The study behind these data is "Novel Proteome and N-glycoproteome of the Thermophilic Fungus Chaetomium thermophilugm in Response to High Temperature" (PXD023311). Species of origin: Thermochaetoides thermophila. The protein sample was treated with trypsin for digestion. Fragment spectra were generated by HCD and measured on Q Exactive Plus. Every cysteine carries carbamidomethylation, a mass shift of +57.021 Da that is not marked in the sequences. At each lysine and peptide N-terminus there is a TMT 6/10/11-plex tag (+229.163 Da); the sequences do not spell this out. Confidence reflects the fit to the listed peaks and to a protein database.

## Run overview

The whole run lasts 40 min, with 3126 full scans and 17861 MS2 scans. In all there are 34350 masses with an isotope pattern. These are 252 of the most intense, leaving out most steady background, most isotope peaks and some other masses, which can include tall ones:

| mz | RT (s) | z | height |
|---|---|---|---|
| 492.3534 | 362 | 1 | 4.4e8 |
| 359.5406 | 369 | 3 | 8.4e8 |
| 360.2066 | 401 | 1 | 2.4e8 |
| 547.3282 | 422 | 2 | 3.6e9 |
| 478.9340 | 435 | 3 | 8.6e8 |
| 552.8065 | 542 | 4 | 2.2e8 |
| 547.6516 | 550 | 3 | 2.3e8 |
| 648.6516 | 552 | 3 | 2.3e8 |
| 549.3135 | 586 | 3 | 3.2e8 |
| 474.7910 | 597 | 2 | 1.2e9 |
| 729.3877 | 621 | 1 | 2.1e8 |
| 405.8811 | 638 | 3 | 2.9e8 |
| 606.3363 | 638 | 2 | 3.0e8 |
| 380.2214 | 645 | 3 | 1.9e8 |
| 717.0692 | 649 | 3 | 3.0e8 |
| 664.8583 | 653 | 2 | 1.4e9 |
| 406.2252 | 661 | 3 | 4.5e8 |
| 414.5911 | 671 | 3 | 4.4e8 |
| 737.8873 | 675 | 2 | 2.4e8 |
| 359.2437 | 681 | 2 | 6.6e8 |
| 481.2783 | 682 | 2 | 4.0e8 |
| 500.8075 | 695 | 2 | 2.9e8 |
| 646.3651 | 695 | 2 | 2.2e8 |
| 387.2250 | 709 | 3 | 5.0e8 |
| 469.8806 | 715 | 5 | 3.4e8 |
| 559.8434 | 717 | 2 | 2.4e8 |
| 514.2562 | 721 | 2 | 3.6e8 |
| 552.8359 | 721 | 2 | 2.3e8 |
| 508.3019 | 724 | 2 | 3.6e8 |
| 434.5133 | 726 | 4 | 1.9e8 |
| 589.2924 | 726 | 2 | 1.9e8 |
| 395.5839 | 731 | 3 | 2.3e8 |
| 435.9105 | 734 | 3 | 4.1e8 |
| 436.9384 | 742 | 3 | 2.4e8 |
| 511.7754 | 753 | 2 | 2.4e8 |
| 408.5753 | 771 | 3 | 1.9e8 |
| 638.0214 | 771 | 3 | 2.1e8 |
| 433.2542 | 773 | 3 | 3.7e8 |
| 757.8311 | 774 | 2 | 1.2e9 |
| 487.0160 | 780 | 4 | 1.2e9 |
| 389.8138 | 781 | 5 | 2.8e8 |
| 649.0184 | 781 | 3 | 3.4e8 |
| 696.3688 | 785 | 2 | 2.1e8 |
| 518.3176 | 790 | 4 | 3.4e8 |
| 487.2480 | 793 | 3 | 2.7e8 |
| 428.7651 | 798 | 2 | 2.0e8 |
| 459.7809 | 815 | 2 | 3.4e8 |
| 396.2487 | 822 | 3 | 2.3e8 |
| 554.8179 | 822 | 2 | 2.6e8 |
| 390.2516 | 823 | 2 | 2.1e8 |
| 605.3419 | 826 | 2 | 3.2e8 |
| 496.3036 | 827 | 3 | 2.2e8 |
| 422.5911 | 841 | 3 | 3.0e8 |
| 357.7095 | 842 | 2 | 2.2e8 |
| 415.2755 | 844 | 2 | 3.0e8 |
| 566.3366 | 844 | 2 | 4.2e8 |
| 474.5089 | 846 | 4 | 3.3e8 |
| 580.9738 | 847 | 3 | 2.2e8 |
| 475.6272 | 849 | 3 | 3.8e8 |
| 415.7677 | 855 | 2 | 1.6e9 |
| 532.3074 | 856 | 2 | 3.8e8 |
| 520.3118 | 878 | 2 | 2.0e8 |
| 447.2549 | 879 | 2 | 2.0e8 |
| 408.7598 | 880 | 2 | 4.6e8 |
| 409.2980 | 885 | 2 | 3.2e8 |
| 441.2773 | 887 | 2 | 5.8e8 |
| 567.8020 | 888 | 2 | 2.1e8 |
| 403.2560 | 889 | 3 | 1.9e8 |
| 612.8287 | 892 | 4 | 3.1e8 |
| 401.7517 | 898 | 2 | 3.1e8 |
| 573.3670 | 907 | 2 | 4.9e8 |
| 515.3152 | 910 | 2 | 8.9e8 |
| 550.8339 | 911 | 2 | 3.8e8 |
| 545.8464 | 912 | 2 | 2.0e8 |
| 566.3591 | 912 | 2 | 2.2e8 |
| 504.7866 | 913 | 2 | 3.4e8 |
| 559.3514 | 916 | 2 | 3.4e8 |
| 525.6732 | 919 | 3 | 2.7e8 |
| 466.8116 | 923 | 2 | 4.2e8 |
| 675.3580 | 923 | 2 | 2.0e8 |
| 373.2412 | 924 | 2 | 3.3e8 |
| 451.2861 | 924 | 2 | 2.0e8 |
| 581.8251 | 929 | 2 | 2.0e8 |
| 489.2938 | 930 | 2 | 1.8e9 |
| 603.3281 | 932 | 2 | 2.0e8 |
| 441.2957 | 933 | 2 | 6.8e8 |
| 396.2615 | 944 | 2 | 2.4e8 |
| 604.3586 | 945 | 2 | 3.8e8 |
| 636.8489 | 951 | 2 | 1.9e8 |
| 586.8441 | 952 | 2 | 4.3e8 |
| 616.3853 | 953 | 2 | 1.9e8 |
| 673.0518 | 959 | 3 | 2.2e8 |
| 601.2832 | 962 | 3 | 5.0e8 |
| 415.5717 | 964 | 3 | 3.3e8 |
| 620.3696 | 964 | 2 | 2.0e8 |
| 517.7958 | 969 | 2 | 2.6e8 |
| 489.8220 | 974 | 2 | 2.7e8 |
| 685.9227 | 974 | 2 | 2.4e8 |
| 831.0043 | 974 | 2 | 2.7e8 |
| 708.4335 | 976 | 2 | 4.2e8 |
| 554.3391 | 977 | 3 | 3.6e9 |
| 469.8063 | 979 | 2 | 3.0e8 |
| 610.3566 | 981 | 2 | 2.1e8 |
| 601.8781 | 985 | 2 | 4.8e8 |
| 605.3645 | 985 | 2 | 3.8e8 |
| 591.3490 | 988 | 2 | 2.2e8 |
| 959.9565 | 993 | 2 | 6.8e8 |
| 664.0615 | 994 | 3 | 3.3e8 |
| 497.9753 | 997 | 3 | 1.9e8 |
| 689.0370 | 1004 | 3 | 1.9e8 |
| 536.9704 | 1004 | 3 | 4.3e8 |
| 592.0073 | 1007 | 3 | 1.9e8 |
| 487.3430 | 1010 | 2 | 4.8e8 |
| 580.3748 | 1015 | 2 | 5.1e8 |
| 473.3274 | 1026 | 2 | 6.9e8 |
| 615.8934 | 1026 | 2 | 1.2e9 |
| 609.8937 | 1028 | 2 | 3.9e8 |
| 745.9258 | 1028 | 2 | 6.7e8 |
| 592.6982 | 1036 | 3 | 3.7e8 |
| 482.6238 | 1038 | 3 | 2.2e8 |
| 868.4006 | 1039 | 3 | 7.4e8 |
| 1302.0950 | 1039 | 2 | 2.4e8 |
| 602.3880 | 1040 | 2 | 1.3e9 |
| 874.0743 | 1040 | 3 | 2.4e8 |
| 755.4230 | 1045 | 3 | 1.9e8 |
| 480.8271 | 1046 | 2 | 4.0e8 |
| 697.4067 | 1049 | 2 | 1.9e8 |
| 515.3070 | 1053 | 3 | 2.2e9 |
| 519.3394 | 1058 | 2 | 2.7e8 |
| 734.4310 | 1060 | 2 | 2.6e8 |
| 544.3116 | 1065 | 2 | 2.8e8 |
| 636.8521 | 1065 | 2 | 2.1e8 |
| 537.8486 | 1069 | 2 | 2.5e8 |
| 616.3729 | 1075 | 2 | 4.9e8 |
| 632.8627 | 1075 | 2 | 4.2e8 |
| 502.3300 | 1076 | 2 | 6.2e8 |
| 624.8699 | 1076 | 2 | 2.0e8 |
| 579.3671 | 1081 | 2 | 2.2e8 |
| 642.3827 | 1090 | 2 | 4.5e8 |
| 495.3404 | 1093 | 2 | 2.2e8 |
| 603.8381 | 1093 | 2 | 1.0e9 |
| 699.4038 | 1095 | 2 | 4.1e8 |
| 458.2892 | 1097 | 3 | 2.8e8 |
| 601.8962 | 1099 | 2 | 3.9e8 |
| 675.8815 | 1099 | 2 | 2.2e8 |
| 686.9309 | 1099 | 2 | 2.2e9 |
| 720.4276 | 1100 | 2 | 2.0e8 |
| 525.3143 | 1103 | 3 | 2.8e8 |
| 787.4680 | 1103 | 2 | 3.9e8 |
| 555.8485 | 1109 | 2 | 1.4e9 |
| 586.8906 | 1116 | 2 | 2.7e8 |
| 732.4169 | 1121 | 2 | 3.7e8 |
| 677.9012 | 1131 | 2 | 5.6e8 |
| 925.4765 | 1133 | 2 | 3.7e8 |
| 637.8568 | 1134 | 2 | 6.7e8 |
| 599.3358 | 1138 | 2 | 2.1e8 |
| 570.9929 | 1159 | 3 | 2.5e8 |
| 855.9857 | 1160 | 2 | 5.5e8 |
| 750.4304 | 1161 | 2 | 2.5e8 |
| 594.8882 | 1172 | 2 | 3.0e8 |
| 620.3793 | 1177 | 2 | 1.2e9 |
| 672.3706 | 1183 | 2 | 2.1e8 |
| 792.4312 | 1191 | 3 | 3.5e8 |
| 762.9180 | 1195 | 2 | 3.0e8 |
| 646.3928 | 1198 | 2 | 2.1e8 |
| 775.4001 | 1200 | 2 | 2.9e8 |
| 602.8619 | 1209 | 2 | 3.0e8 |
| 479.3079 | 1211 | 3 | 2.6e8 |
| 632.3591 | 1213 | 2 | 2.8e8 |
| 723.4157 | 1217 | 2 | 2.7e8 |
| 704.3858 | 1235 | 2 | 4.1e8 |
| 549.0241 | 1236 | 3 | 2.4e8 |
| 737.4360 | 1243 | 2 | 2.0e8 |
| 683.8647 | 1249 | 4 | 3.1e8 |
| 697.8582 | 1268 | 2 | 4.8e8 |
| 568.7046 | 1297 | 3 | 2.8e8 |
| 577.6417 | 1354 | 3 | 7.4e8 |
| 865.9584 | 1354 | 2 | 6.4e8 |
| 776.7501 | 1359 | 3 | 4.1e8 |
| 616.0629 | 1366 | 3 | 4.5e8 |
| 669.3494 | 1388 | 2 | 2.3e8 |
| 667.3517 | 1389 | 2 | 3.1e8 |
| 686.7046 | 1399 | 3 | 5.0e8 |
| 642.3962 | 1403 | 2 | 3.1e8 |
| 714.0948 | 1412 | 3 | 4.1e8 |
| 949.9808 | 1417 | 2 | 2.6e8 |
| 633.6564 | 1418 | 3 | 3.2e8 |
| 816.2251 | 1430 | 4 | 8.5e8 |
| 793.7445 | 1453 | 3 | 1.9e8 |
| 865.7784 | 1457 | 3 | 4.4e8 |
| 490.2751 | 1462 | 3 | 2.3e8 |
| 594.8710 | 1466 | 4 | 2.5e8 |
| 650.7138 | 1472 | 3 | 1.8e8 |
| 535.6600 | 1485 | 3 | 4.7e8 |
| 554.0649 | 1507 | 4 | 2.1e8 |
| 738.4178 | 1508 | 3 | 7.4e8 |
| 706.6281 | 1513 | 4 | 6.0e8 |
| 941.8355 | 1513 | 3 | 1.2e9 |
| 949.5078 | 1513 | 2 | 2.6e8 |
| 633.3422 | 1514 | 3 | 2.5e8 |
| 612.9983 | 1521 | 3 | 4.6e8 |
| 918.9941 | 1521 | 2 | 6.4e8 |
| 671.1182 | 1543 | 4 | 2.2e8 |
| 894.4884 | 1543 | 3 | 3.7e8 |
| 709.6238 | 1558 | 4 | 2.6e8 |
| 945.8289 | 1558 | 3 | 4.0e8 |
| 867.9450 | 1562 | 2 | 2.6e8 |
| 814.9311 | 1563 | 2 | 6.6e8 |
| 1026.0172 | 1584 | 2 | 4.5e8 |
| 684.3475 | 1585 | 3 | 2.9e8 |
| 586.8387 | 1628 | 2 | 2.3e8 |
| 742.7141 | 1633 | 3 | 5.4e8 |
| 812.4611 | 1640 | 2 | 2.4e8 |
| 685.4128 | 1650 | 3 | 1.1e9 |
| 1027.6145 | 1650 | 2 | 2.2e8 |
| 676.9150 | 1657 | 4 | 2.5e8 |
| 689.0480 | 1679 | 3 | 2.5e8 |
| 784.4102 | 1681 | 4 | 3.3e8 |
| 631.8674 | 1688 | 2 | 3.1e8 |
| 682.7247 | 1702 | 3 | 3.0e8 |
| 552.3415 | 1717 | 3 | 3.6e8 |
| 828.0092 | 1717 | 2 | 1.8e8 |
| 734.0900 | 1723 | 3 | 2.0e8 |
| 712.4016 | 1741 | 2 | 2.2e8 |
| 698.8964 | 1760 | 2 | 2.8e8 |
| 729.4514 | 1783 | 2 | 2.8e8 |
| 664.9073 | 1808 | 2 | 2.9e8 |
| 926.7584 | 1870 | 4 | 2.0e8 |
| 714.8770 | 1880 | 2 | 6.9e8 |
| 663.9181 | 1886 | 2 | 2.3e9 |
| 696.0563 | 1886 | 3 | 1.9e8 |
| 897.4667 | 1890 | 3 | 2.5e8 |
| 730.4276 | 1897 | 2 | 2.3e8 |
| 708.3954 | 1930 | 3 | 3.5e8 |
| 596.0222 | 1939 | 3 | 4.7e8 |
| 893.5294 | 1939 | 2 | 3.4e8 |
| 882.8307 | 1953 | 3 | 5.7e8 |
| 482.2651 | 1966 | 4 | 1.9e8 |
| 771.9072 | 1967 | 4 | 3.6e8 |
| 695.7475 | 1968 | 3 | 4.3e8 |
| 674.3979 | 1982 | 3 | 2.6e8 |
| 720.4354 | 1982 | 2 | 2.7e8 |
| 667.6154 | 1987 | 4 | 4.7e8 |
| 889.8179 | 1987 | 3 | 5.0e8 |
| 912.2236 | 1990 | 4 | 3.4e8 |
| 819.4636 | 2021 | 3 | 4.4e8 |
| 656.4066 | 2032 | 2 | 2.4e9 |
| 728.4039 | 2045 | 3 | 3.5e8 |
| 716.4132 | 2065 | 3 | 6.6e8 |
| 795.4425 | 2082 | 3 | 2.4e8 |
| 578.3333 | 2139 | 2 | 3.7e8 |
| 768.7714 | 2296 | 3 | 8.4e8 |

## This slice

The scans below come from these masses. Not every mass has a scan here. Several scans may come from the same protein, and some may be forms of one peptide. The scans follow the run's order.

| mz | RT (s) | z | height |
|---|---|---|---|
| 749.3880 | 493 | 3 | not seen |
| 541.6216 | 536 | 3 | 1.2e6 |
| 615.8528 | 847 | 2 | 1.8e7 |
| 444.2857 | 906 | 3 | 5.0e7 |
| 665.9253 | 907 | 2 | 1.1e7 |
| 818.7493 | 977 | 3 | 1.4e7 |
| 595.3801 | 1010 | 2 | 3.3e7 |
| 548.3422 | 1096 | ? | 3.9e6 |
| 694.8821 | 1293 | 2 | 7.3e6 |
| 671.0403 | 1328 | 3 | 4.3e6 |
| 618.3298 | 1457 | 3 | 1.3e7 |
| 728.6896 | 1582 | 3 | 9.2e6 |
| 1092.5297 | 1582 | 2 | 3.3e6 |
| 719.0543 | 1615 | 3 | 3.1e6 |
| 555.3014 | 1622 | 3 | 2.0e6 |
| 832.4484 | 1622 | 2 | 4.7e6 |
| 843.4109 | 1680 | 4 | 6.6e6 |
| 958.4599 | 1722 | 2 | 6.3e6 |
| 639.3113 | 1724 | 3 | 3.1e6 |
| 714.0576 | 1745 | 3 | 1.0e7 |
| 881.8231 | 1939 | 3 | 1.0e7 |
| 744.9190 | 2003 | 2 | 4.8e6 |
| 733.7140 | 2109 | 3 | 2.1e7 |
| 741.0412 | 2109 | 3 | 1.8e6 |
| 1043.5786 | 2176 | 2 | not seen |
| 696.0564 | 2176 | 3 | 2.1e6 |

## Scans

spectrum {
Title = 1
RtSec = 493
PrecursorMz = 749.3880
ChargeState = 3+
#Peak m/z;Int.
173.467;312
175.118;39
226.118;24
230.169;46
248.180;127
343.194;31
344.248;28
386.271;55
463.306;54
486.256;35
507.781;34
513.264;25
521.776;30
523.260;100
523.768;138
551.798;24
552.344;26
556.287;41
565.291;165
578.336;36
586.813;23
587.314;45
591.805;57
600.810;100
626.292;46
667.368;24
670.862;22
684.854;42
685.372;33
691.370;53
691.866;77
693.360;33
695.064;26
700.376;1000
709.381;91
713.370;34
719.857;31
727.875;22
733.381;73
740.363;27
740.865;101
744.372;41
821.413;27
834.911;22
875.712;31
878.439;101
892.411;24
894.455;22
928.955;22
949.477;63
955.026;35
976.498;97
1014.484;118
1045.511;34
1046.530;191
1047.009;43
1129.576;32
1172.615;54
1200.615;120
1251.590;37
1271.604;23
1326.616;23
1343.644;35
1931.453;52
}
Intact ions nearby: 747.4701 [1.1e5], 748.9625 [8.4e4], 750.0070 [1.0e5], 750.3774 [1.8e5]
Explained peaks: 463.306 y2 +SK; 578.336 y3 +D; 693.360 y4 +D; 821.413 y6 +AG; 878.439 y7 +G; 949.477 y8 +A; 1046.530 y9 +P; 523.768 y9 2+; 343.194 b4 2+; 486.256 b7 2+ +TAN; 521.776 b8 2+ +A; 1129.576 b9 +S; 565.291 b9 2+; 1200.615 b10 +A; 600.810 b10 2+; 684.854 b12 2+ +PA; 713.370 b13 2+ +G; 834.911 b16 2+ +AGD; 552.344 b3-H2O; 667.368 b4-H2O; 513.264 b8-NH3 2+; 556.287 b9-H2O 2+; 591.805 b10-H2O 2+; 1172.615 a10; 226.118 int. PAG; 230.169 whole tag
Proposed sequence: SRPDTANASAPAGAGDDSK (confidence 0.90)

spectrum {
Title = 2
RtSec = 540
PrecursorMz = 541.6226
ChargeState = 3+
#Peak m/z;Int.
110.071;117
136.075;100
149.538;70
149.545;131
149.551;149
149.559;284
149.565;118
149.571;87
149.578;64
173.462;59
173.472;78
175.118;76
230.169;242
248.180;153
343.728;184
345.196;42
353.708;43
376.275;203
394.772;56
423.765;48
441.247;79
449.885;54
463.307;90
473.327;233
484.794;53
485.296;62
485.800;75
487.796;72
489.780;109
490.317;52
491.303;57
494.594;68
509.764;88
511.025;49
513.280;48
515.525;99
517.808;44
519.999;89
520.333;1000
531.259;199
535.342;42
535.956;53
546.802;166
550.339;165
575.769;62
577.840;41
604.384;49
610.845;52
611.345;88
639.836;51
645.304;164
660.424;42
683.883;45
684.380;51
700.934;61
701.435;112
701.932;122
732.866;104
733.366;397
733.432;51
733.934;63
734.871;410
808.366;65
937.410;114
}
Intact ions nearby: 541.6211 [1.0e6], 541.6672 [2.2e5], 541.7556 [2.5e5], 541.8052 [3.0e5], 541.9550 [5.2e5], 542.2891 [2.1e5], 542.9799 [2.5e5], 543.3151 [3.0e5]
Explained peaks: 376.275 y1 +K; 473.327 y2 +P; 343.728 y4 2+ +GR; 489.780 y6 2+ +YE; 546.802 y7 2+ +N; 639.836 y9 2+ +AN(deam); 345.196 b1 +D; 531.259 b3 +AN(deam); 645.304 b4 +N; 808.366 b5 +Y; 937.410 b6 +E; 575.769 b8 2+ +GR; 136.075 immonium Y; 230.169 whole tag
Proposed sequence: DAN(deam)NYEGRPK (confidence 0.98)

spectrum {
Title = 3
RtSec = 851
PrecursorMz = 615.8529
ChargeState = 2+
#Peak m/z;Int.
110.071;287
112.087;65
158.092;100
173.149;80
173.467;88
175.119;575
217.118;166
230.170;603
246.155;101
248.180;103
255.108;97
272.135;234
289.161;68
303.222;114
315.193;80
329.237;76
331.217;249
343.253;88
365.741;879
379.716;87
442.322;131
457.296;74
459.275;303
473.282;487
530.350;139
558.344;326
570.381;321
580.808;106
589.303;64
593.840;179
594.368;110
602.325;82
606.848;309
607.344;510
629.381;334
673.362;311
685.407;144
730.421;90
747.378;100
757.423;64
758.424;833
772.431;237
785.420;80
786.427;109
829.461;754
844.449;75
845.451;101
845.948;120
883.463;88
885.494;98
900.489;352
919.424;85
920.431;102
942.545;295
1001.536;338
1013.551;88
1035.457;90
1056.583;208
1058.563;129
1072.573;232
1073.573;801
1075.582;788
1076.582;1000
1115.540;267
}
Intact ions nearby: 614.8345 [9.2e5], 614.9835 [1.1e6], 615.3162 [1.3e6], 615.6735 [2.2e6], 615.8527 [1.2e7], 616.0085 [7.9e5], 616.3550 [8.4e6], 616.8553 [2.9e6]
Explained peaks: 175.119 y1 +R; 289.161 y2 +N; 473.282 y4 +AL; 602.325 y5 +E; 673.362 y6 +A; 772.431 y7 +V; 900.489 y8 +Q; 331.217 b1 +T; 459.275 b2 +Q; 558.344 b3 +V; 629.381 b4 +A; 758.424 b5 +E; 829.461 b6 +A; 942.545 b7 +L; 1056.583 b8 +N; 158.092 y1-NH3; 272.135 y2-NH3; 883.463 y8-NH3; 303.222 a1; 530.350 a3; 606.848 prec-H2O 2+; 607.344 prec-NH3 2+; 112.087 immonium R-NH3; 230.170 whole tag
Proposed sequence: TQVAEALNR (confidence 0.99)

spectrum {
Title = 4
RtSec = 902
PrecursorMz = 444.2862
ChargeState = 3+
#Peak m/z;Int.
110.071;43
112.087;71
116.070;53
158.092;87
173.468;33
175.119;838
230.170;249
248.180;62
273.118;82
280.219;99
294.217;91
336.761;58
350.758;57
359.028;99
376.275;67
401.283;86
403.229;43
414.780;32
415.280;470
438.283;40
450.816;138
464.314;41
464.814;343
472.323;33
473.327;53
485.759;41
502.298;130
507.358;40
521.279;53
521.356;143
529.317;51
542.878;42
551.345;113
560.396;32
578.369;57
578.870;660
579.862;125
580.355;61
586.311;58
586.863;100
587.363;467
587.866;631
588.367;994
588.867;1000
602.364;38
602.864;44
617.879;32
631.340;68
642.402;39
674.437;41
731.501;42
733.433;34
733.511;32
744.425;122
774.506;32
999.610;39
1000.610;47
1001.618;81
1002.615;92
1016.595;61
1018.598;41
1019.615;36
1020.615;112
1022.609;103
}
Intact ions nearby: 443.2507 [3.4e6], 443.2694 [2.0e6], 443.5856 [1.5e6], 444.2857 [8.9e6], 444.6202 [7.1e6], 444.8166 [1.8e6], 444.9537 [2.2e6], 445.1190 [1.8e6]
Explained peaks: 175.119 y1 +R; 403.229 y3 +ID; 502.298 y4 +V; 631.340 y5 +E; 744.425 y6 +L; 294.217 b1 2+ +K; 350.758 b2 2+ +L; 415.280 b3 2+ +E; 464.814 b4 2+ +V; 521.356 b5 2+ +I; 578.870 b6 2+ +D; 158.092 y1-NH3; 273.118 y2-NH3; 438.283 prec-H2O 3+; 112.087 immonium R-NH3; 230.170 whole tag
Proposed sequence: KLEVIDR (confidence 0.99)

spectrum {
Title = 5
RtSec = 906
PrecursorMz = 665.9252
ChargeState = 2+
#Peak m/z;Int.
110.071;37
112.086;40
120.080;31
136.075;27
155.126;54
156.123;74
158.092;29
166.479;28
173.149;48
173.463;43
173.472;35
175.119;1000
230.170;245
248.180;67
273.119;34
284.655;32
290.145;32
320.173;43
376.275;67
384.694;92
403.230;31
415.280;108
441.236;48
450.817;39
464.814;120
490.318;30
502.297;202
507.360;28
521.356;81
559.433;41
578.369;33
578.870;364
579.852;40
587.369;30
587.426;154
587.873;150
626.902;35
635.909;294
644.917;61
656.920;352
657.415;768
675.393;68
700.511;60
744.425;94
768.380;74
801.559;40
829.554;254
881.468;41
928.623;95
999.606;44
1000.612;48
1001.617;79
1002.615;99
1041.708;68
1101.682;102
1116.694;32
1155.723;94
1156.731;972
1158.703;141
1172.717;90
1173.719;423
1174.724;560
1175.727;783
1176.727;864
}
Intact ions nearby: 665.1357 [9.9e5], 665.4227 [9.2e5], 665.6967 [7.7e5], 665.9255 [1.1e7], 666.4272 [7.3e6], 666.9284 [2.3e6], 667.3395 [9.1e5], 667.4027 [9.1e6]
Same neutral mass as scan 4, in a different charge state and at about the same time. The peaks in common include that scan's b4 2+, b5 2+, b6 2+, y1, y3, y4 and y6.
Explained peaks: 175.119 y1 +R; 290.145 y2 +D; 403.230 y3 +I; 502.297 y4 +V; 744.425 y6 +LE; 587.426 b1 +K; 700.511 b2 +L; 829.554 b3 +E; 928.623 b4 +V; 464.814 b4 2+; 1041.708 b5 +I; 521.356 b5 2+; 1156.731 b6 +D; 578.870 b6 2+; 158.092 y1-NH3; 273.119 y2-NH3; 559.433 a1; 801.559 a3; 656.920 prec-H2O 2+; 657.415 prec-NH3 2+; 112.086 immonium R-NH3; 230.170 whole tag
Proposed sequence: KLEVIDR (confidence 0.99)

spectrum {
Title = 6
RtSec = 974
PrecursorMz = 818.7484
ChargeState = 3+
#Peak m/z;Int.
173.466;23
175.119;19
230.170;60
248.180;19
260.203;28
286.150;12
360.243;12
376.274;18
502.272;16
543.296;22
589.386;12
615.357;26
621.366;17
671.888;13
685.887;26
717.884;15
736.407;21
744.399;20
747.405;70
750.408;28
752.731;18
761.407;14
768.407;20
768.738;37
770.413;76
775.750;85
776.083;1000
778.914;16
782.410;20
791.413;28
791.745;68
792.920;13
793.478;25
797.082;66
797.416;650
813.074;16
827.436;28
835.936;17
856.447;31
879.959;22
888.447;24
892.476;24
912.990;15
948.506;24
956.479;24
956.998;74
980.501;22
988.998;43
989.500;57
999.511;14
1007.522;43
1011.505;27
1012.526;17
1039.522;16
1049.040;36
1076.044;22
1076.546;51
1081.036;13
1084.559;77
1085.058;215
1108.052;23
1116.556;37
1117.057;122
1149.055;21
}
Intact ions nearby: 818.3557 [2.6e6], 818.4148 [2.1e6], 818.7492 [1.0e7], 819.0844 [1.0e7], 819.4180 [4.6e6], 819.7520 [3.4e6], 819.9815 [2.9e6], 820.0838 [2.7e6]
Explained peaks: 175.119 y1 +R; 502.272 y5; 615.357 y6 +L; 744.399 y7 +E; 988.998 y15 2+; 1039.522 y16 2+ +T; 717.884 b8 2+; 782.410 b9 2+ +E; 286.150 y3-NH3; 827.436 y8-CH4SO; 956.479 y9-CH4SO; 956.998 y15-CH4SO 2+; 1007.522 y16-CH4SO 2+; 543.296 b3-CH4SO; 797.416 prec-CH4SO 3+; 813.074 prec-NH3 3+; 230.170 whole tag; 989.500 y15 2+ M+1
Proposed sequence: M(ox)TEINNKEEM(ox)ELAQAGR (confidence 0.90)

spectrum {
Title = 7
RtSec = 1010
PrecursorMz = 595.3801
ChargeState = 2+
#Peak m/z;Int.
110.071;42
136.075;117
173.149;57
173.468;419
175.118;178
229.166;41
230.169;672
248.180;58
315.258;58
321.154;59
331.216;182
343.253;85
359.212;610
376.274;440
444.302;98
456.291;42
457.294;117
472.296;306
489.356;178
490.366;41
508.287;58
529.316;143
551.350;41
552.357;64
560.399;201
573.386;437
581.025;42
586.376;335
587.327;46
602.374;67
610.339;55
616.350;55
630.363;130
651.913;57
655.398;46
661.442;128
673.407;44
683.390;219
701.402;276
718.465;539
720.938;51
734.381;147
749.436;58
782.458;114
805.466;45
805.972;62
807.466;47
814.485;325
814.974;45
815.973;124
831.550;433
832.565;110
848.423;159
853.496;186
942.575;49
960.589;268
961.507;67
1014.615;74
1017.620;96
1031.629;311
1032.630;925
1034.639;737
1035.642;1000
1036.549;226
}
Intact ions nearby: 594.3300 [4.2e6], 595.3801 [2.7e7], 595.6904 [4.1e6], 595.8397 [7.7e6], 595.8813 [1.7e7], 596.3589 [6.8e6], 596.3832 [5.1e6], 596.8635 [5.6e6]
Explained peaks: 376.274 y1 +K; 489.356 y2 +I; 560.399 y3 +A; 661.442 y4 +T; 718.465 y5 +G; 831.550 y6 +I; 359.212 b1 +E; 472.296 b2 +I; 529.316 b3 +G; 630.363 b4 +T; 701.402 b5 +A; 814.485 b6 +I; 683.390 b5-H2O; 331.216 a1; 444.302 a2; 673.407 a5; 586.376 prec-H2O 2+; 230.169 whole tag
Proposed sequence: EIGTAIK (confidence 0.99)

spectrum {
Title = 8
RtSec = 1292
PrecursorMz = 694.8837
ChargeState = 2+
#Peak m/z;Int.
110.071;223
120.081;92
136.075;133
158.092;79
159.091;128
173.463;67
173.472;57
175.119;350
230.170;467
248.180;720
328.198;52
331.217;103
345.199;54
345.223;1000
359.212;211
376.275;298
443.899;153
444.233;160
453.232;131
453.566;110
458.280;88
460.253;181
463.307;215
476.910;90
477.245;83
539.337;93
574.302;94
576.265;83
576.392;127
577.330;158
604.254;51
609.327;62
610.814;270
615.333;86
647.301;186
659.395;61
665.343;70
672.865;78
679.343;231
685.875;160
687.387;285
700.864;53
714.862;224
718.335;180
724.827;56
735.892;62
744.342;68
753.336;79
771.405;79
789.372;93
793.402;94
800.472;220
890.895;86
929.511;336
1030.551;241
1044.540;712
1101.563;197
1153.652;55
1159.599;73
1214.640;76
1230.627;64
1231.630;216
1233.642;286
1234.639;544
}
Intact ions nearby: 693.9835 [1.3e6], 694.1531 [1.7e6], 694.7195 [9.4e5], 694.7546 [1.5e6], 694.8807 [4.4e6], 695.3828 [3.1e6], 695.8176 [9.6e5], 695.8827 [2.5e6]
Explained peaks: 175.119 y1 +R; 345.223 y3 +GL; 1030.551 y10; 359.212 b1 +E; 574.302 b4 +TGG; 687.387 b5 +L; 800.472 b6 +L; 929.511 b7 +E; 1044.540 b8 +D; 1101.563 b9 +G; 1214.640 b10 +L; 158.092 y1-NH3; 328.198 y3-NH3; 331.217 a1; 659.395 a5; 685.875 prec-H2O 2+; 230.170 whole tag
Proposed sequence: ETGGLLEDGLR (confidence 0.99)

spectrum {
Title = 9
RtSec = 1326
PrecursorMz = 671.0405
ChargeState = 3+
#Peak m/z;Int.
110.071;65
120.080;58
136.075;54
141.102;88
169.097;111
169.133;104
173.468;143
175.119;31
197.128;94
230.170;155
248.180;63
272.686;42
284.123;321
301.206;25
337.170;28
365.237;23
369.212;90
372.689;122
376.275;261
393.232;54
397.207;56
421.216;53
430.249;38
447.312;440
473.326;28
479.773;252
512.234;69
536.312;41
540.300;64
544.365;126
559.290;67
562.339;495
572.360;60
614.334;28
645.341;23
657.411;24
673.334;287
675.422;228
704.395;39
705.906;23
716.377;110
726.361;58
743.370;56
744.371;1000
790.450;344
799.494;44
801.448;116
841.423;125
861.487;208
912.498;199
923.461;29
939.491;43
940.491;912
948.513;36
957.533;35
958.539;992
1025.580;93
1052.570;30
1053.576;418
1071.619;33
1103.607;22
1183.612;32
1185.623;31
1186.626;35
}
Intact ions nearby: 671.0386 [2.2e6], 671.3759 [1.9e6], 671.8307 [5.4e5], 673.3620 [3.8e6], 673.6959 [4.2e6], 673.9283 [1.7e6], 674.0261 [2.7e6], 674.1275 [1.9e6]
Explained peaks: 376.275 y1 +K; 447.312 y2 +A; 562.339 y3 +D; 675.422 y4 +I; 790.450 y5 +D; 861.487 y6 +A; 958.539 y7 +P; 479.773 y7 2+; 1071.619 y8 +I; 536.312 y8 2+; 301.206 b1 +A; 430.249 b2 +E; 559.290 b3 +E; 673.334 b4 +N; 744.371 b5 +A; 841.423 b6 +P; 940.491 b7 +V; 1053.576 b8 +I; 657.411 y4-H2O; 726.361 b5-H2O; 923.461 b7-NH3; 645.341 a4; 716.377 a5; 912.498 a7; 1025.580 a8; 141.102 int. AP-CO; 169.097 int. AP; 169.133 int. PV-CO; 197.128 int. PV; 284.123 int. PAD; 397.207 int. IPAD; 512.234 int. PADID; 230.170 whole tag
Proposed sequence: AEENAPVIPADIDAK (confidence 0.99)

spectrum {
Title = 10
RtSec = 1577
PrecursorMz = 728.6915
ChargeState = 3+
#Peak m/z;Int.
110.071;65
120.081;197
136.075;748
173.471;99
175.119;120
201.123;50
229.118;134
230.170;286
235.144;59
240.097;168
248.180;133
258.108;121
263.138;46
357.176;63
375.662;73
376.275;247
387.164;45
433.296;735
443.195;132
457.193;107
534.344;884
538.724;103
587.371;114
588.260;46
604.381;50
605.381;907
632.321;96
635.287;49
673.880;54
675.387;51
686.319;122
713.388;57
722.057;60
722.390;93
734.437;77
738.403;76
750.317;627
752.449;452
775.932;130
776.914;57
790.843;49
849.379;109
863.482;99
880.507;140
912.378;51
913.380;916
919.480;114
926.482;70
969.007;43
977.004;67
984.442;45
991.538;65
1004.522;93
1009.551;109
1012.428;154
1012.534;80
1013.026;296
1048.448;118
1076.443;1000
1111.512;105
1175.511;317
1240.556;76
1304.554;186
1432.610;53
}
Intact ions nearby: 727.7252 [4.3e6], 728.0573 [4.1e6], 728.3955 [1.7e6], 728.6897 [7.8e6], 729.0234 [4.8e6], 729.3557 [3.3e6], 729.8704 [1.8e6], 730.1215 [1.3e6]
Explained peaks: 376.275 y1 +K; 433.296 y2 +G; 534.344 y3 +T; 605.381 y4 +A; 752.449 y5 +F; 880.507 y6 +Q; 1009.551 y7 +E; 635.287 b3 +EEM(ox); 750.317 b4 +D; 913.380 b5 +Y; 1076.443 b6 +Y; 1175.511 b7 +V; 1304.554 b8 +E; 1432.610 b9 +Q; 587.371 y4-H2O; 734.437 y5-H2O; 863.482 y6-NH3; 991.538 y7-H2O; 686.319 b4-CH4SO; 849.379 b5-CH4SO; 1111.512 b7-CH4SO; 1240.556 b8-CH4SO; 1048.448 a6; 201.123 int. VE-CO; 229.118 int. VE; 235.144 int. YV-CO; 240.097 int. EQ-H2O; 258.108 int. EQ; 263.138 int. YV; 357.176 int. VEQ; 120.081 immonium F; 136.075 immonium Y; 230.170 whole tag
Proposed sequence: EEM(ox)DYYVEQFATGK (confidence 0.99)

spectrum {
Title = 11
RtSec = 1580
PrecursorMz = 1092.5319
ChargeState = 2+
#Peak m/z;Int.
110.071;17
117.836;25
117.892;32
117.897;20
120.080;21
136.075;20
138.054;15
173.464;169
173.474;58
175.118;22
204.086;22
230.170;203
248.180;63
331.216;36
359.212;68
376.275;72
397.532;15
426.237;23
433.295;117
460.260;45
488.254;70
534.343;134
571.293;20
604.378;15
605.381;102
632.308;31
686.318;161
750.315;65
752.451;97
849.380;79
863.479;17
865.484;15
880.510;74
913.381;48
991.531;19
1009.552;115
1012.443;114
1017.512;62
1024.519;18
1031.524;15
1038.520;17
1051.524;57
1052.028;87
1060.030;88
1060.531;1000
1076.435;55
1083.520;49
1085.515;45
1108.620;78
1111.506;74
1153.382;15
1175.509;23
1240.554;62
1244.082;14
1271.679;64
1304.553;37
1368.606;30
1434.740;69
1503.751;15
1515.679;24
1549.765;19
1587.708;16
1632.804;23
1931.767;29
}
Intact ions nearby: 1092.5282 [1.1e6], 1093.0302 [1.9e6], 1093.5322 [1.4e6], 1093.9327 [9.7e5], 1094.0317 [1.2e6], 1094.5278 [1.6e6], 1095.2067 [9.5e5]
The same neutral mass as scan 10, in a different charge state and at about the same time. Shared peaks include scan 10's b8, y1, y2, y3, y4, y5, y6 and y7.
Explained peaks: 376.275 y1 +K; 433.295 y2 +G; 534.343 y3 +T; 605.381 y4 +A; 752.451 y5 +F; 880.510 y6 +Q; 1009.552 y7 +E; 1108.620 y8 +V; 1271.679 y9 +Y; 1434.740 y10 +Y; 1549.765 y11 +D; 359.212 b1 +E; 488.254 b2 +E; 750.315 b4 +M(ox)D; 913.381 b5 +Y; 1076.435 b6 +Y; 1175.509 b7 +V; 1304.553 b8 +E; 863.479 y6-NH3; 991.531 y7-H2O; 1632.804 y12-CH4SO; 571.293 b3-CH4SO; 686.318 b4-CH4SO; 849.380 b5-CH4SO; 1012.443 b6-CH4SO; 1111.506 b7-CH4SO; 1240.554 b8-CH4SO; 1368.606 b9-CH4SO; 1515.679 b10-CH4SO; 331.216 a1; 460.260 a2; 1060.531 prec-CH4SO 2+; 1083.520 prec-H2O 2+; 120.080 immonium F; 136.075 immonium Y; 230.170 whole tag
Proposed sequence: EEM(ox)DYYVEQFATGK (confidence 0.99)

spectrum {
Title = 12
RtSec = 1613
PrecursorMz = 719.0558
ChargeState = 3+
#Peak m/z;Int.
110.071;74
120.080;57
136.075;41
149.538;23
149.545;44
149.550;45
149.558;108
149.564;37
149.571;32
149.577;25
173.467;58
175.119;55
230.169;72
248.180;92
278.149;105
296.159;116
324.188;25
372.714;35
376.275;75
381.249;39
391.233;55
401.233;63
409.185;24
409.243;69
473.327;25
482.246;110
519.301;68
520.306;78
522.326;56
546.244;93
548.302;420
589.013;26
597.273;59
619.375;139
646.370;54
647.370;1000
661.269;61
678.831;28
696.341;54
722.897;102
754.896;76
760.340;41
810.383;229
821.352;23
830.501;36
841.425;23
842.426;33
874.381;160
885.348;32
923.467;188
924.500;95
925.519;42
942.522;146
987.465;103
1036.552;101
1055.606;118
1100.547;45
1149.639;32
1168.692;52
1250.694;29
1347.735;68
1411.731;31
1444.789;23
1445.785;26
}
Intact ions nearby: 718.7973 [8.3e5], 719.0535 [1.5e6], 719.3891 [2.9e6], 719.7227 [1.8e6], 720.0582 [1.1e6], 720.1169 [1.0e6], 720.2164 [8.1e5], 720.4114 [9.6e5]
Explained peaks: 175.119 y1 +R; 409.185 y3 +SM(ox); 546.244 y4 +H; 661.269 y5 +D; 760.340 y6 +V; 874.381 y7 +N; 987.465 y8 +I; 1100.547 y9 +L; 1411.731 y12 +PTL; 754.896 y13 2+ +P; 401.233 b2 +GN; 548.302 b3 +F; 647.370 b4 +V; 942.522 b7 +PPT; 1055.606 b8 +L; 1168.692 b9 +L; 482.246 y4-CH4SO; 597.273 y5-CH4SO; 696.341 y6-CH4SO; 810.383 y7-CH4SO; 923.467 y8-CH4SO; 1036.552 y9-CH4SO; 1149.639 y10-CH4SO; 1347.735 y12-CH4SO; 1444.789 y13-CH4SO; 722.897 y13-CH4SO 2+; 520.306 a3; 619.375 a4; 278.149 int. PPT-H2O; 296.159 int. PPT; 409.243 int. PPTL; 522.326 int. PPTLL; 110.071 immonium H; 120.080 immonium F; 230.169 whole tag; 1445.785 y13-CH4SO M+1
Proposed sequence: GNFVPPTLLINVDHSM(ox)R (confidence 0.99)

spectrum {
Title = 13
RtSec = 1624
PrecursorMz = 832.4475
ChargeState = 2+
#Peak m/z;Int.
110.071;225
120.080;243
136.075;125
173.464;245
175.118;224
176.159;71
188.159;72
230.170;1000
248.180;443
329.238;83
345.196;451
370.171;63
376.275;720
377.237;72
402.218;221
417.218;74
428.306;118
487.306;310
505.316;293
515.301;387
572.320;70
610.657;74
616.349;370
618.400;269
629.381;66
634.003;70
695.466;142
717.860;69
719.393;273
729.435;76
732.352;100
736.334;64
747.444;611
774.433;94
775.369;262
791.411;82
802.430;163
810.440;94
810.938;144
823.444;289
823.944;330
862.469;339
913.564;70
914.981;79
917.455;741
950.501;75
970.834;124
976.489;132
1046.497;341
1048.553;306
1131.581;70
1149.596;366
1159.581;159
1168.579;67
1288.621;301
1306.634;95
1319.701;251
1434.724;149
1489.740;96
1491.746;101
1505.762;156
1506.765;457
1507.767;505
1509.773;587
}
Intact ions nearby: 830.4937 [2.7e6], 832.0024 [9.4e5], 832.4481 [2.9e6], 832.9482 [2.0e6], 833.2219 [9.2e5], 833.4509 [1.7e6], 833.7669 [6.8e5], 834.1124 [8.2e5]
Explained peaks: 376.275 y1 +K; 505.316 y2 +E; 618.400 y3 +L; 747.444 y4 +E; 862.469 y5 +D; 1048.553 y6 +W; 1149.596 y7 +T; 1319.701 y9 +GL; 345.196 b1 +D; 402.218 b2 +G; 515.301 b3 +L; 616.349 b4 +T; 802.430 b5 +W; 917.455 b6 +D; 1046.497 b7 +E; 1159.581 b8 +L; 1288.621 b9 +E; 729.435 y4-H2O; 1131.581 y7-H2O; 487.306 a3; 774.433 a5; 823.444 prec-H2O 2+; 230.170 whole tag; 823.944 prec-H2O 2+ M+1
Proposed sequence: DGLTWDELEK (confidence 0.99)

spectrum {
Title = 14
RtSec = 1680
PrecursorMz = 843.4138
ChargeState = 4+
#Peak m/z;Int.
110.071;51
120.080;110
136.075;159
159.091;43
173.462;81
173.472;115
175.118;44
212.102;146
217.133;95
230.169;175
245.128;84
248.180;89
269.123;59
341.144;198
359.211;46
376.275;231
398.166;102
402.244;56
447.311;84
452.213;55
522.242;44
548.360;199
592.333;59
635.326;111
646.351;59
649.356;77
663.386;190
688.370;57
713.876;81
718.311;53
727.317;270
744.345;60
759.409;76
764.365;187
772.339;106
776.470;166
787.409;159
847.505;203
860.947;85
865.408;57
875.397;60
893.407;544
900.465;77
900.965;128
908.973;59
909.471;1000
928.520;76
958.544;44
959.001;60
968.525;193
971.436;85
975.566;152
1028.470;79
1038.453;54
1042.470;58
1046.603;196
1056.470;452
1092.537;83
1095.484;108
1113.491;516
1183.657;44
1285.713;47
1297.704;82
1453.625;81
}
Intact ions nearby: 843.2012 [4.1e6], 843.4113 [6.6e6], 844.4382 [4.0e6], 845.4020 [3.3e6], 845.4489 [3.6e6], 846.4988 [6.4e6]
Explained peaks: 376.275 y1 +K; 447.311 y2 +A; 548.360 y3 +T; 663.386 y4 +D; 776.470 y5 +L; 847.505 y6 +A; 975.566 y7 +Q; 1046.603 y8 +A; 1183.657 y9 +H; 592.333 y9 2+; 1297.704 y11 +GG; 649.356 y11 2+; 713.876 y12 2+ +E; 787.409 y13 2+ +F; 860.947 y14 2+ +F; 909.471 y15 2+ +P; 959.001 y16 2+ +V; 359.211 b1 +E; 635.326 b3 +FE; 764.365 b4 +E; 893.407 b5 +E; 1056.470 b6 +Y; 1113.491 b7 +G; 1453.625 b10 +PNE; 958.544 y7-NH3; 900.465 y15-H2O 2+; 900.965 y15-NH3 2+; 875.397 b5-H2O; 1038.453 b6-H2O; 1095.484 b7-H2O; 865.408 a5; 1028.470 a6; 212.102 int. PN; 217.133 int. PF-CO; 245.128 int. PF; 269.123 int. GPN; 341.144 int. PNE; 398.166 int. GPNE; 110.071 immonium H; 120.080 immonium F; 136.075 immonium Y; 230.169 whole tag
Proposed sequence: EFEEEYGPNEVPFFEGGHAQALDTAK selected as M+1 (confidence 0.99)

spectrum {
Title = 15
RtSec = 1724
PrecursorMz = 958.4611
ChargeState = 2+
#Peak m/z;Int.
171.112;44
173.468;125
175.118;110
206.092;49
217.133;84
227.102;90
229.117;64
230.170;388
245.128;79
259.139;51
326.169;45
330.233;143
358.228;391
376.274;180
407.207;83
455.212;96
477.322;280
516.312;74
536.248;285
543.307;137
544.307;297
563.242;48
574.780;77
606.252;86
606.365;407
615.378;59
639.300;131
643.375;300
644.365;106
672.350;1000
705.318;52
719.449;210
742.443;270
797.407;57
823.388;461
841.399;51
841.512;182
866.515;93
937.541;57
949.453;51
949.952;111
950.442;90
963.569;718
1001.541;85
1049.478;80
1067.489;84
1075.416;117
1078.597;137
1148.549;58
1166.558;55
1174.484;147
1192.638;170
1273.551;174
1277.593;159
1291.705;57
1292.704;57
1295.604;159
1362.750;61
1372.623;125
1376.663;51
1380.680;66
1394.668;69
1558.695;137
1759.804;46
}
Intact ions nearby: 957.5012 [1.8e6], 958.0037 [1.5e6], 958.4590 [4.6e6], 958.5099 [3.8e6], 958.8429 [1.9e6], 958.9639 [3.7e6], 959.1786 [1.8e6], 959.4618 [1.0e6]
Explained peaks: 175.118 y1 +R; 407.207 y3 +MT; 536.248 y4 +E; 1075.416 y8; 1174.484 y9 +V; 1273.551 y10 +V; 1372.623 y11 +V; 1558.695 y12 +W; 358.228 b1 +Q; 544.307 b2 +W; 643.375 b3 +V; 742.443 b4 +V; 841.512 b5 +V; 1001.541 b6 +C; 1380.680 b9 +YTD; 259.139 y2-NH3; 330.233 a1; 516.312 a2; 615.378 a3; 949.453 prec-H2O 2+; 949.952 prec-NH3 2+; 230.170 whole tag
Proposed sequence: QWVVVCYTDEMTR (confidence 0.99)

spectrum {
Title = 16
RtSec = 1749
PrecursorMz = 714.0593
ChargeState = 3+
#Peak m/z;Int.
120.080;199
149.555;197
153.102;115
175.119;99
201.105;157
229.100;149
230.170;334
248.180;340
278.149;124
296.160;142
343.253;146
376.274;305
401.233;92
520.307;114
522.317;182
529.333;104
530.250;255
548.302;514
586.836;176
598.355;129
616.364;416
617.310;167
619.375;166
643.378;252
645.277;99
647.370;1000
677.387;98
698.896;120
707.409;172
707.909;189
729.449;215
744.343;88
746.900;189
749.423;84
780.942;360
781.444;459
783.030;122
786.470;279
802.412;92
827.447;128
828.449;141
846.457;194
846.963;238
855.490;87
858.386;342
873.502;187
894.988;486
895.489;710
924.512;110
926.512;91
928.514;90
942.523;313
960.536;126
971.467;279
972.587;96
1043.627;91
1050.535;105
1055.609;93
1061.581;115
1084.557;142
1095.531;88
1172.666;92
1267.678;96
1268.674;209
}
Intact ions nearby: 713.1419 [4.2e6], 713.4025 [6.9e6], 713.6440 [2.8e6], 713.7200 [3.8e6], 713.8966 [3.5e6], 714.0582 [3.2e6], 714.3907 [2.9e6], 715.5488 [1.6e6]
Explained peaks: 175.119 y1 +R; 530.250 y4 +HSM; 645.277 y5 +D; 744.343 y6 +V; 858.386 y7 +N; 971.467 y8 +I; 1084.557 y9 +L; 746.900 y13 2+; 401.233 b2 +GN; 548.302 b3 +F; 647.370 b4 +V; 942.523 b7 +PPT; 1055.609 b8 +L; 924.512 b7-H2O; 520.307 a3; 619.375 a4; 278.149 int. PPT-H2O; 296.160 int. PPT; 120.080 immonium F; 230.170 whole tag
Proposed sequence: GNFVPPTLLINVDHSMR selected as M+1 (confidence 0.99)

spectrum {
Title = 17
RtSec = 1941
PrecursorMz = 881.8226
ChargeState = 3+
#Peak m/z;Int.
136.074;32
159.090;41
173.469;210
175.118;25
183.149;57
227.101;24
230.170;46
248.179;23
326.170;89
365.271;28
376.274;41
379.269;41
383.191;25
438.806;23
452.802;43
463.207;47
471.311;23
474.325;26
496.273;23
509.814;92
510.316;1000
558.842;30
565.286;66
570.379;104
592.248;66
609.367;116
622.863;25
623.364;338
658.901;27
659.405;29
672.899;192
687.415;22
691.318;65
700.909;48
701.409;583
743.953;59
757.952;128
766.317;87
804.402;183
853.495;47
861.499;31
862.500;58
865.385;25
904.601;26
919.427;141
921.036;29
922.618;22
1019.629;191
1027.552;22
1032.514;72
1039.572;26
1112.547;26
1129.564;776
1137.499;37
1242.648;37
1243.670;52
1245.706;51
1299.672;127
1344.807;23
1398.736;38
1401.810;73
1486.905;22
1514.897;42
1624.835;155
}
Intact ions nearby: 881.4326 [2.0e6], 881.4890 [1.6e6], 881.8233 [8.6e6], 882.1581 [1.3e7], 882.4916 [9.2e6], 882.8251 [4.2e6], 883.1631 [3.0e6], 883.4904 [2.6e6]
Explained peaks: 175.118 y1 +R; 463.207 y3 +QC; 592.248 y4 +E; 691.318 y5 +V; 804.402 y6 +L; 919.427 y7 +D; 1032.514 y8 +L; 1129.564 y9 +P; 565.286 y9 2+; 1242.648 y10 +I; 1299.672 y11 +G; 1398.736 y12 +V; 1624.835 y14 +PE; 379.269 b3 2+ +KGL; 904.601 b4 +F; 452.802 b4 2+; 1019.629 b5 +D; 510.316 b5 2+; 558.842 b6 2+ +P; 623.364 b7 2+ +E; 672.899 b8 2+ +V; 1401.810 b9 +G; 701.409 b9 2+; 1514.897 b10 +I; 757.952 b10 2+; 1112.547 y9-NH3; 1486.905 a10; 227.101 int. PE; 326.170 int. PEV; 383.191 int. PEVG; 496.273 int. PEVGI; 230.170 whole tag
Proposed sequence: KGLFDPEVGIPLDLVEQCR (confidence 0.99)

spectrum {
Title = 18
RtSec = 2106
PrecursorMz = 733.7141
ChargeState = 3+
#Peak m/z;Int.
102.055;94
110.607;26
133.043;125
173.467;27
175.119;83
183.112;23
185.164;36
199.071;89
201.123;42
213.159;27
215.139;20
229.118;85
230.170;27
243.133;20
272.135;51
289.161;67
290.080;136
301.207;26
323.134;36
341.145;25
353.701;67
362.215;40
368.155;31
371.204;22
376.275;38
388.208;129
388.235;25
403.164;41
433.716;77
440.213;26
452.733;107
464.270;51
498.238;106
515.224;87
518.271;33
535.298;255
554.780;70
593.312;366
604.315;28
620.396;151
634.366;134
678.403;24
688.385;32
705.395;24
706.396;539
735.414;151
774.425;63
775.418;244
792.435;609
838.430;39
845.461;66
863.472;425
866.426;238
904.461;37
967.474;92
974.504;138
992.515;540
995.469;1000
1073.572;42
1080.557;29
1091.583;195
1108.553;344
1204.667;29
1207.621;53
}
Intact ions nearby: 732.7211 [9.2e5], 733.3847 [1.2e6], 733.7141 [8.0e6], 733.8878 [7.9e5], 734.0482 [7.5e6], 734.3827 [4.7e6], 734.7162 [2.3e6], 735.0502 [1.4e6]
Explained peaks: 175.119 y1 +R; 289.161 y2 +N; 535.298 y4 +FV; 634.366 y5 +V; 735.414 y6 +T; 792.435 y7 +G; 863.472 y8 +A; 992.515 y9 +E; 1091.583 y10 +V; 1204.667 y11 +L; 301.207 b1 +A; 464.270 b2 +Y; 593.312 b3 +E; 706.396 b4 +L; 866.426 b5 +C; 995.469 b6 +E; 1108.553 b7 +L; 1207.621 b8 +V; 272.135 y2-NH3; 371.204 y3-NH3; 518.271 y4-NH3; 774.425 y7-H2O; 388.208 y7-NH3 2+; 845.461 y8-H2O; 974.504 y9-H2O; 1073.572 y10-H2O; 688.385 b4-H2O; 678.403 a4; 838.430 a5; 967.474 a6; 1080.557 a7; 183.112 int. TV-H2O; 185.164 int. LV-CO; 201.123 int. TV; 213.159 int. LV; 215.139 int. EL-CO; 229.118 int. VE; 243.133 int. EL; 290.080 int. CE; 403.164 int. ELC; 102.055 immonium E; 133.043 immonium C(cam); 230.170 whole tag
Proposed sequence: AYELCELVEAGTVFVNR (confidence 0.99)

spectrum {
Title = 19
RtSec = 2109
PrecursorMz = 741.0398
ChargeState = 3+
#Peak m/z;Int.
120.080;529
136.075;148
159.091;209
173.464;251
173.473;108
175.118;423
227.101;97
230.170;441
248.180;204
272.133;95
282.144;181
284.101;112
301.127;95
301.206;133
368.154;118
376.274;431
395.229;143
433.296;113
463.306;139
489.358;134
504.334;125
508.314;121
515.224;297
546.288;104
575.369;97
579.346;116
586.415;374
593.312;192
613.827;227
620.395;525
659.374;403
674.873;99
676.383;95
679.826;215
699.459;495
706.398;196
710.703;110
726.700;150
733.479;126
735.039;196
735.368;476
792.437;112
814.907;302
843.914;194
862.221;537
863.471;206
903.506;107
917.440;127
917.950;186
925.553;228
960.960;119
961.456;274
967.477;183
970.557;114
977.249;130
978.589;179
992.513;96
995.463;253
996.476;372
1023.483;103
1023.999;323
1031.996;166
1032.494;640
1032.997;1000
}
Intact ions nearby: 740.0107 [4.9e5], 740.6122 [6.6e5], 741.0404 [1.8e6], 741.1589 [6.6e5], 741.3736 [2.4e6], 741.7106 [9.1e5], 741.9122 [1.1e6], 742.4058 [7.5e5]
Explained peaks: no ion series assigned
Proposed sequence: none found

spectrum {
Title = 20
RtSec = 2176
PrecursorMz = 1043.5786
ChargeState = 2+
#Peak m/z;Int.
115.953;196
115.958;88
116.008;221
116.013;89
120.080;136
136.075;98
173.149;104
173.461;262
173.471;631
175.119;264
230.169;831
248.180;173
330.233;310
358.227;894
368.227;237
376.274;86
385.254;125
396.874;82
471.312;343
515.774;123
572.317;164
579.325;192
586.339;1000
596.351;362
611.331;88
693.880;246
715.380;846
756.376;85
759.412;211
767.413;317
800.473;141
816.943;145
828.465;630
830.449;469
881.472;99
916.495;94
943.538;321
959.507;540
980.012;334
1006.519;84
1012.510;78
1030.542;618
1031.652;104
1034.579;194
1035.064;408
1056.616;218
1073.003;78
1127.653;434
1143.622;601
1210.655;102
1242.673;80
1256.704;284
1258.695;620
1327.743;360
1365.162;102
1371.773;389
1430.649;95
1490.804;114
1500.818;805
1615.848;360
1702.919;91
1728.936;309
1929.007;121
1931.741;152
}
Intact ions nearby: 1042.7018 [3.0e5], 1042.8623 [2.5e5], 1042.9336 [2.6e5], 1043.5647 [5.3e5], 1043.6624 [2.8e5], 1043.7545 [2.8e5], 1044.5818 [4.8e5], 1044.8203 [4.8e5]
Explained peaks: 175.119 y1 +R; 385.254 y3 +PL; 596.351 y5 +PN; 759.412 y6 +Y; 830.449 y7 +A; 943.538 y8 +I; 1056.616 y9 +L; 1127.653 y10 +A; 1258.695 y11 +M; 1371.773 y12 +I; 1500.818 y13 +E; 1615.848 y14 +D; 1728.936 y15 +L; 358.227 b1 +Q; 471.312 b2 +L; 586.339 b3 +D; 715.380 b4 +E; 828.465 b5 +I; 959.507 b6 +M; 1030.542 b7 +A; 1143.622 b8 +L; 1256.704 b9 +I; 1327.743 b10 +A; 1490.804 b11 +Y; 368.227 y3-NH3; 579.325 y5-NH3; 330.233 a1; 800.473 a5; 1034.579 prec-H2O 2+; 1035.064 prec-NH3 2+; 136.075 immonium Y; 230.169 whole tag
Proposed sequence: QLDEIMALIAYPNPLR (confidence 0.99)

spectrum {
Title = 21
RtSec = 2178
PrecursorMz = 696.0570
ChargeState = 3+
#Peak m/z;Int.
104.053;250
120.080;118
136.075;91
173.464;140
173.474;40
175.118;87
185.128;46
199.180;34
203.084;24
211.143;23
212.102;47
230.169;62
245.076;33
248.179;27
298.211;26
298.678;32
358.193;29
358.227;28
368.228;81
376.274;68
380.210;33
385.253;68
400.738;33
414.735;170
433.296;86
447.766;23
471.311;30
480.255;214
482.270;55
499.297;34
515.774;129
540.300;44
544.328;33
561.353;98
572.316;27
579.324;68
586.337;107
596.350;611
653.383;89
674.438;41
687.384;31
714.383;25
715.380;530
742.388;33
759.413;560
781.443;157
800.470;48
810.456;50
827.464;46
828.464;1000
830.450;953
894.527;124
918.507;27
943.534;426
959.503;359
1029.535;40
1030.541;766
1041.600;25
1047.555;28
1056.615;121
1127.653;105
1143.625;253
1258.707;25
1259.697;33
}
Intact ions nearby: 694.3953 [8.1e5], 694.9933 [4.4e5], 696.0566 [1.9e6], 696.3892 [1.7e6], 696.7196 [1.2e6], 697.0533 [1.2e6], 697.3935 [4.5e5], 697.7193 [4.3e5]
Same neutral mass as scan 20, at another charge and at about the same time. Recurring here: scan 20's y1, y3, y5, y6, y7, y8, y9 and y10.
Explained peaks: 175.118 y1 +R; 385.253 y3 +PL; 499.297 y4 +N; 596.350 y5 +P; 298.678 y5 2+; 759.413 y6 +Y; 380.210 y6 2+; 830.450 y7 +A; 943.534 y8 +I; 1056.615 y9 +L; 1127.653 y10 +A; 358.227 b1 +Q; 471.311 b2 +L; 586.337 b3 +D; 715.380 b4 +E; 828.464 b5 +I; 959.503 b6 +M; 1030.541 b7 +A; 1143.625 b8 +L; 368.228 y3-NH3; 482.270 y4-NH3; 579.324 y5-NH3; 742.388 y6-NH3; 810.456 b5-H2O; 687.384 a4; 800.470 a5; 185.128 int. AL; 203.084 int. MA; 211.143 int. PL; 212.102 int. PN; 245.076 int. DE; 298.211 int. ALI; 104.053 immonium M; 136.075 immonium Y; 230.169 whole tag
Proposed sequence: QLDEIMALIAYPNPLR (confidence 0.99)

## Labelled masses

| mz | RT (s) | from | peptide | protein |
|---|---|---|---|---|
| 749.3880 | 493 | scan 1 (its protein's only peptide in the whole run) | SRPDTANASAPAGAGDDSK | Uncharacterized protein (G0S8Z4) (rests on one peptide) |
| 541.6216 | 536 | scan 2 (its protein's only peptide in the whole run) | DAN(deam)NYEGRPK | RNA-binding protein rnp24-like protein (G0SE82) (rests on one peptide) |
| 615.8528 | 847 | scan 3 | TQVAEALNR | Uncharacterized protein (G0SDF0) |
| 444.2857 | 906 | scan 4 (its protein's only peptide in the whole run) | KLEVIDR | Eukaryotic translation initiation factor 3 subunit D (G0RZN4) (rests on one peptide) |
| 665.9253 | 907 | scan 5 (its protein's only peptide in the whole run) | KLEVIDR | Eukaryotic translation initiation factor 3 subunit D (G0RZN4) (rests on one peptide) |
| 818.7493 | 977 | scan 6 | M(ox)TEINNKEEM(ox)ELAQAGR | AB hydrolase-1 domain-containing protein (G0S5L4) |
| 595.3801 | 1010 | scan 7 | EIGTAIK | aldehyde dehydrogenase (NAD(+)) (G0S486) |
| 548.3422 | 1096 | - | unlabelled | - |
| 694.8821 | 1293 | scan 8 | ETGGLLEDGLR | Annexin (G0SAF7) |
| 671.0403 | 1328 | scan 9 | AEENAPVIPADIDAK | Annexin (G0SAF7) |
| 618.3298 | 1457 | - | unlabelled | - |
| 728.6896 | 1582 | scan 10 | EEM(ox)DYYVEQFATGK | AB hydrolase-1 domain-containing protein (G0S5L4) |
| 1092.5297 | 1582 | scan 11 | EEM(ox)DYYVEQFATGK | AB hydrolase-1 domain-containing protein (G0S5L4) |
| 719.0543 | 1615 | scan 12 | GNFVPPTLLINVDHSM(ox)R | aldehyde dehydrogenase (NAD(+)) (G0S486) |
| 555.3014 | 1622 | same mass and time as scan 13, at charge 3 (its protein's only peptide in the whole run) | DGLTWDELEK | Magnesium-dependent phosphatase-like protein (G0S7Y7) (rests on one peptide) |
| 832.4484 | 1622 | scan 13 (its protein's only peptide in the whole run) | DGLTWDELEK | Magnesium-dependent phosphatase-like protein (G0S7Y7) (rests on one peptide) |
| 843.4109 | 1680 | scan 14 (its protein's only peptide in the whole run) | EFEEEYGPNEVPFFEGGHAQALDTAK selected as M+1 | UAS domain-containing protein (G0S0Y2) (rests on one peptide) |
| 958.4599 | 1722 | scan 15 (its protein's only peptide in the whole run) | QWVVVCYTDEMTR | Carboxymuconolactone decarboxylase-like domain-containing protein (G0SD90) (rests on one peptide) |
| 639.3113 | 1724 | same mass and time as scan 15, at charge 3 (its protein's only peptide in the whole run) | QWVVVCYTDEMTR | Carboxymuconolactone decarboxylase-like domain-containing protein (G0SD90) (rests on one peptide) |
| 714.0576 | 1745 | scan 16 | GNFVPPTLLINVDHSMR selected as M+1 | aldehyde dehydrogenase (NAD(+)) (G0S486) |
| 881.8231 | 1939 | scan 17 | KGLFDPEVGIPLDLVEQCR | AB hydrolase-1 domain-containing protein (G0S5L4) |
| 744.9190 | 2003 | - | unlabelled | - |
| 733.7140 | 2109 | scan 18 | AYELCELVEAGTVFVNR | aldehyde dehydrogenase (NAD(+)) (G0S486) |
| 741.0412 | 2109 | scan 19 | unlabelled | - |
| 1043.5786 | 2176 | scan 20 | QLDEIMALIAYPNPLR | Uncharacterized protein (G0SDF0) |
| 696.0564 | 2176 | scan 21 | QLDEIMALIAYPNPLR | Uncharacterized protein (G0SDF0) |

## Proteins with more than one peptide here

- Scans 3, 20 and 21: 2 peptides of Uncharacterized protein (CTHT_0051550, G0SDF0, Chaetomium thermophilum). These scans cover residues 795-810 and 824-832 of its 946 residues.
- Scans 6, 10, 11 and 17: 3 peptides of AB hydrolase-1 domain-containing protein (CTHT_0024670, G0S5L4, Chaetomium thermophilum). These scans cover residues 285-303, 313-326 and 338-354 of its 428 residues.
- Scans 7, 12, 16 and 18: 3 peptides of aldehyde dehydrogenase (NAD(+)) (CTHT_0031090, G0S486, Chaetomium thermophilum). These scans cover residues 85-91, 346-362 and 407-423 of its 466 residues.
- Scans 8 and 9: 2 peptides of Annexin (CTHT_0042110, G0SAF7, Chaetomium thermophilum). These scans cover residues 283-293 and 374-388 of its 533 residues.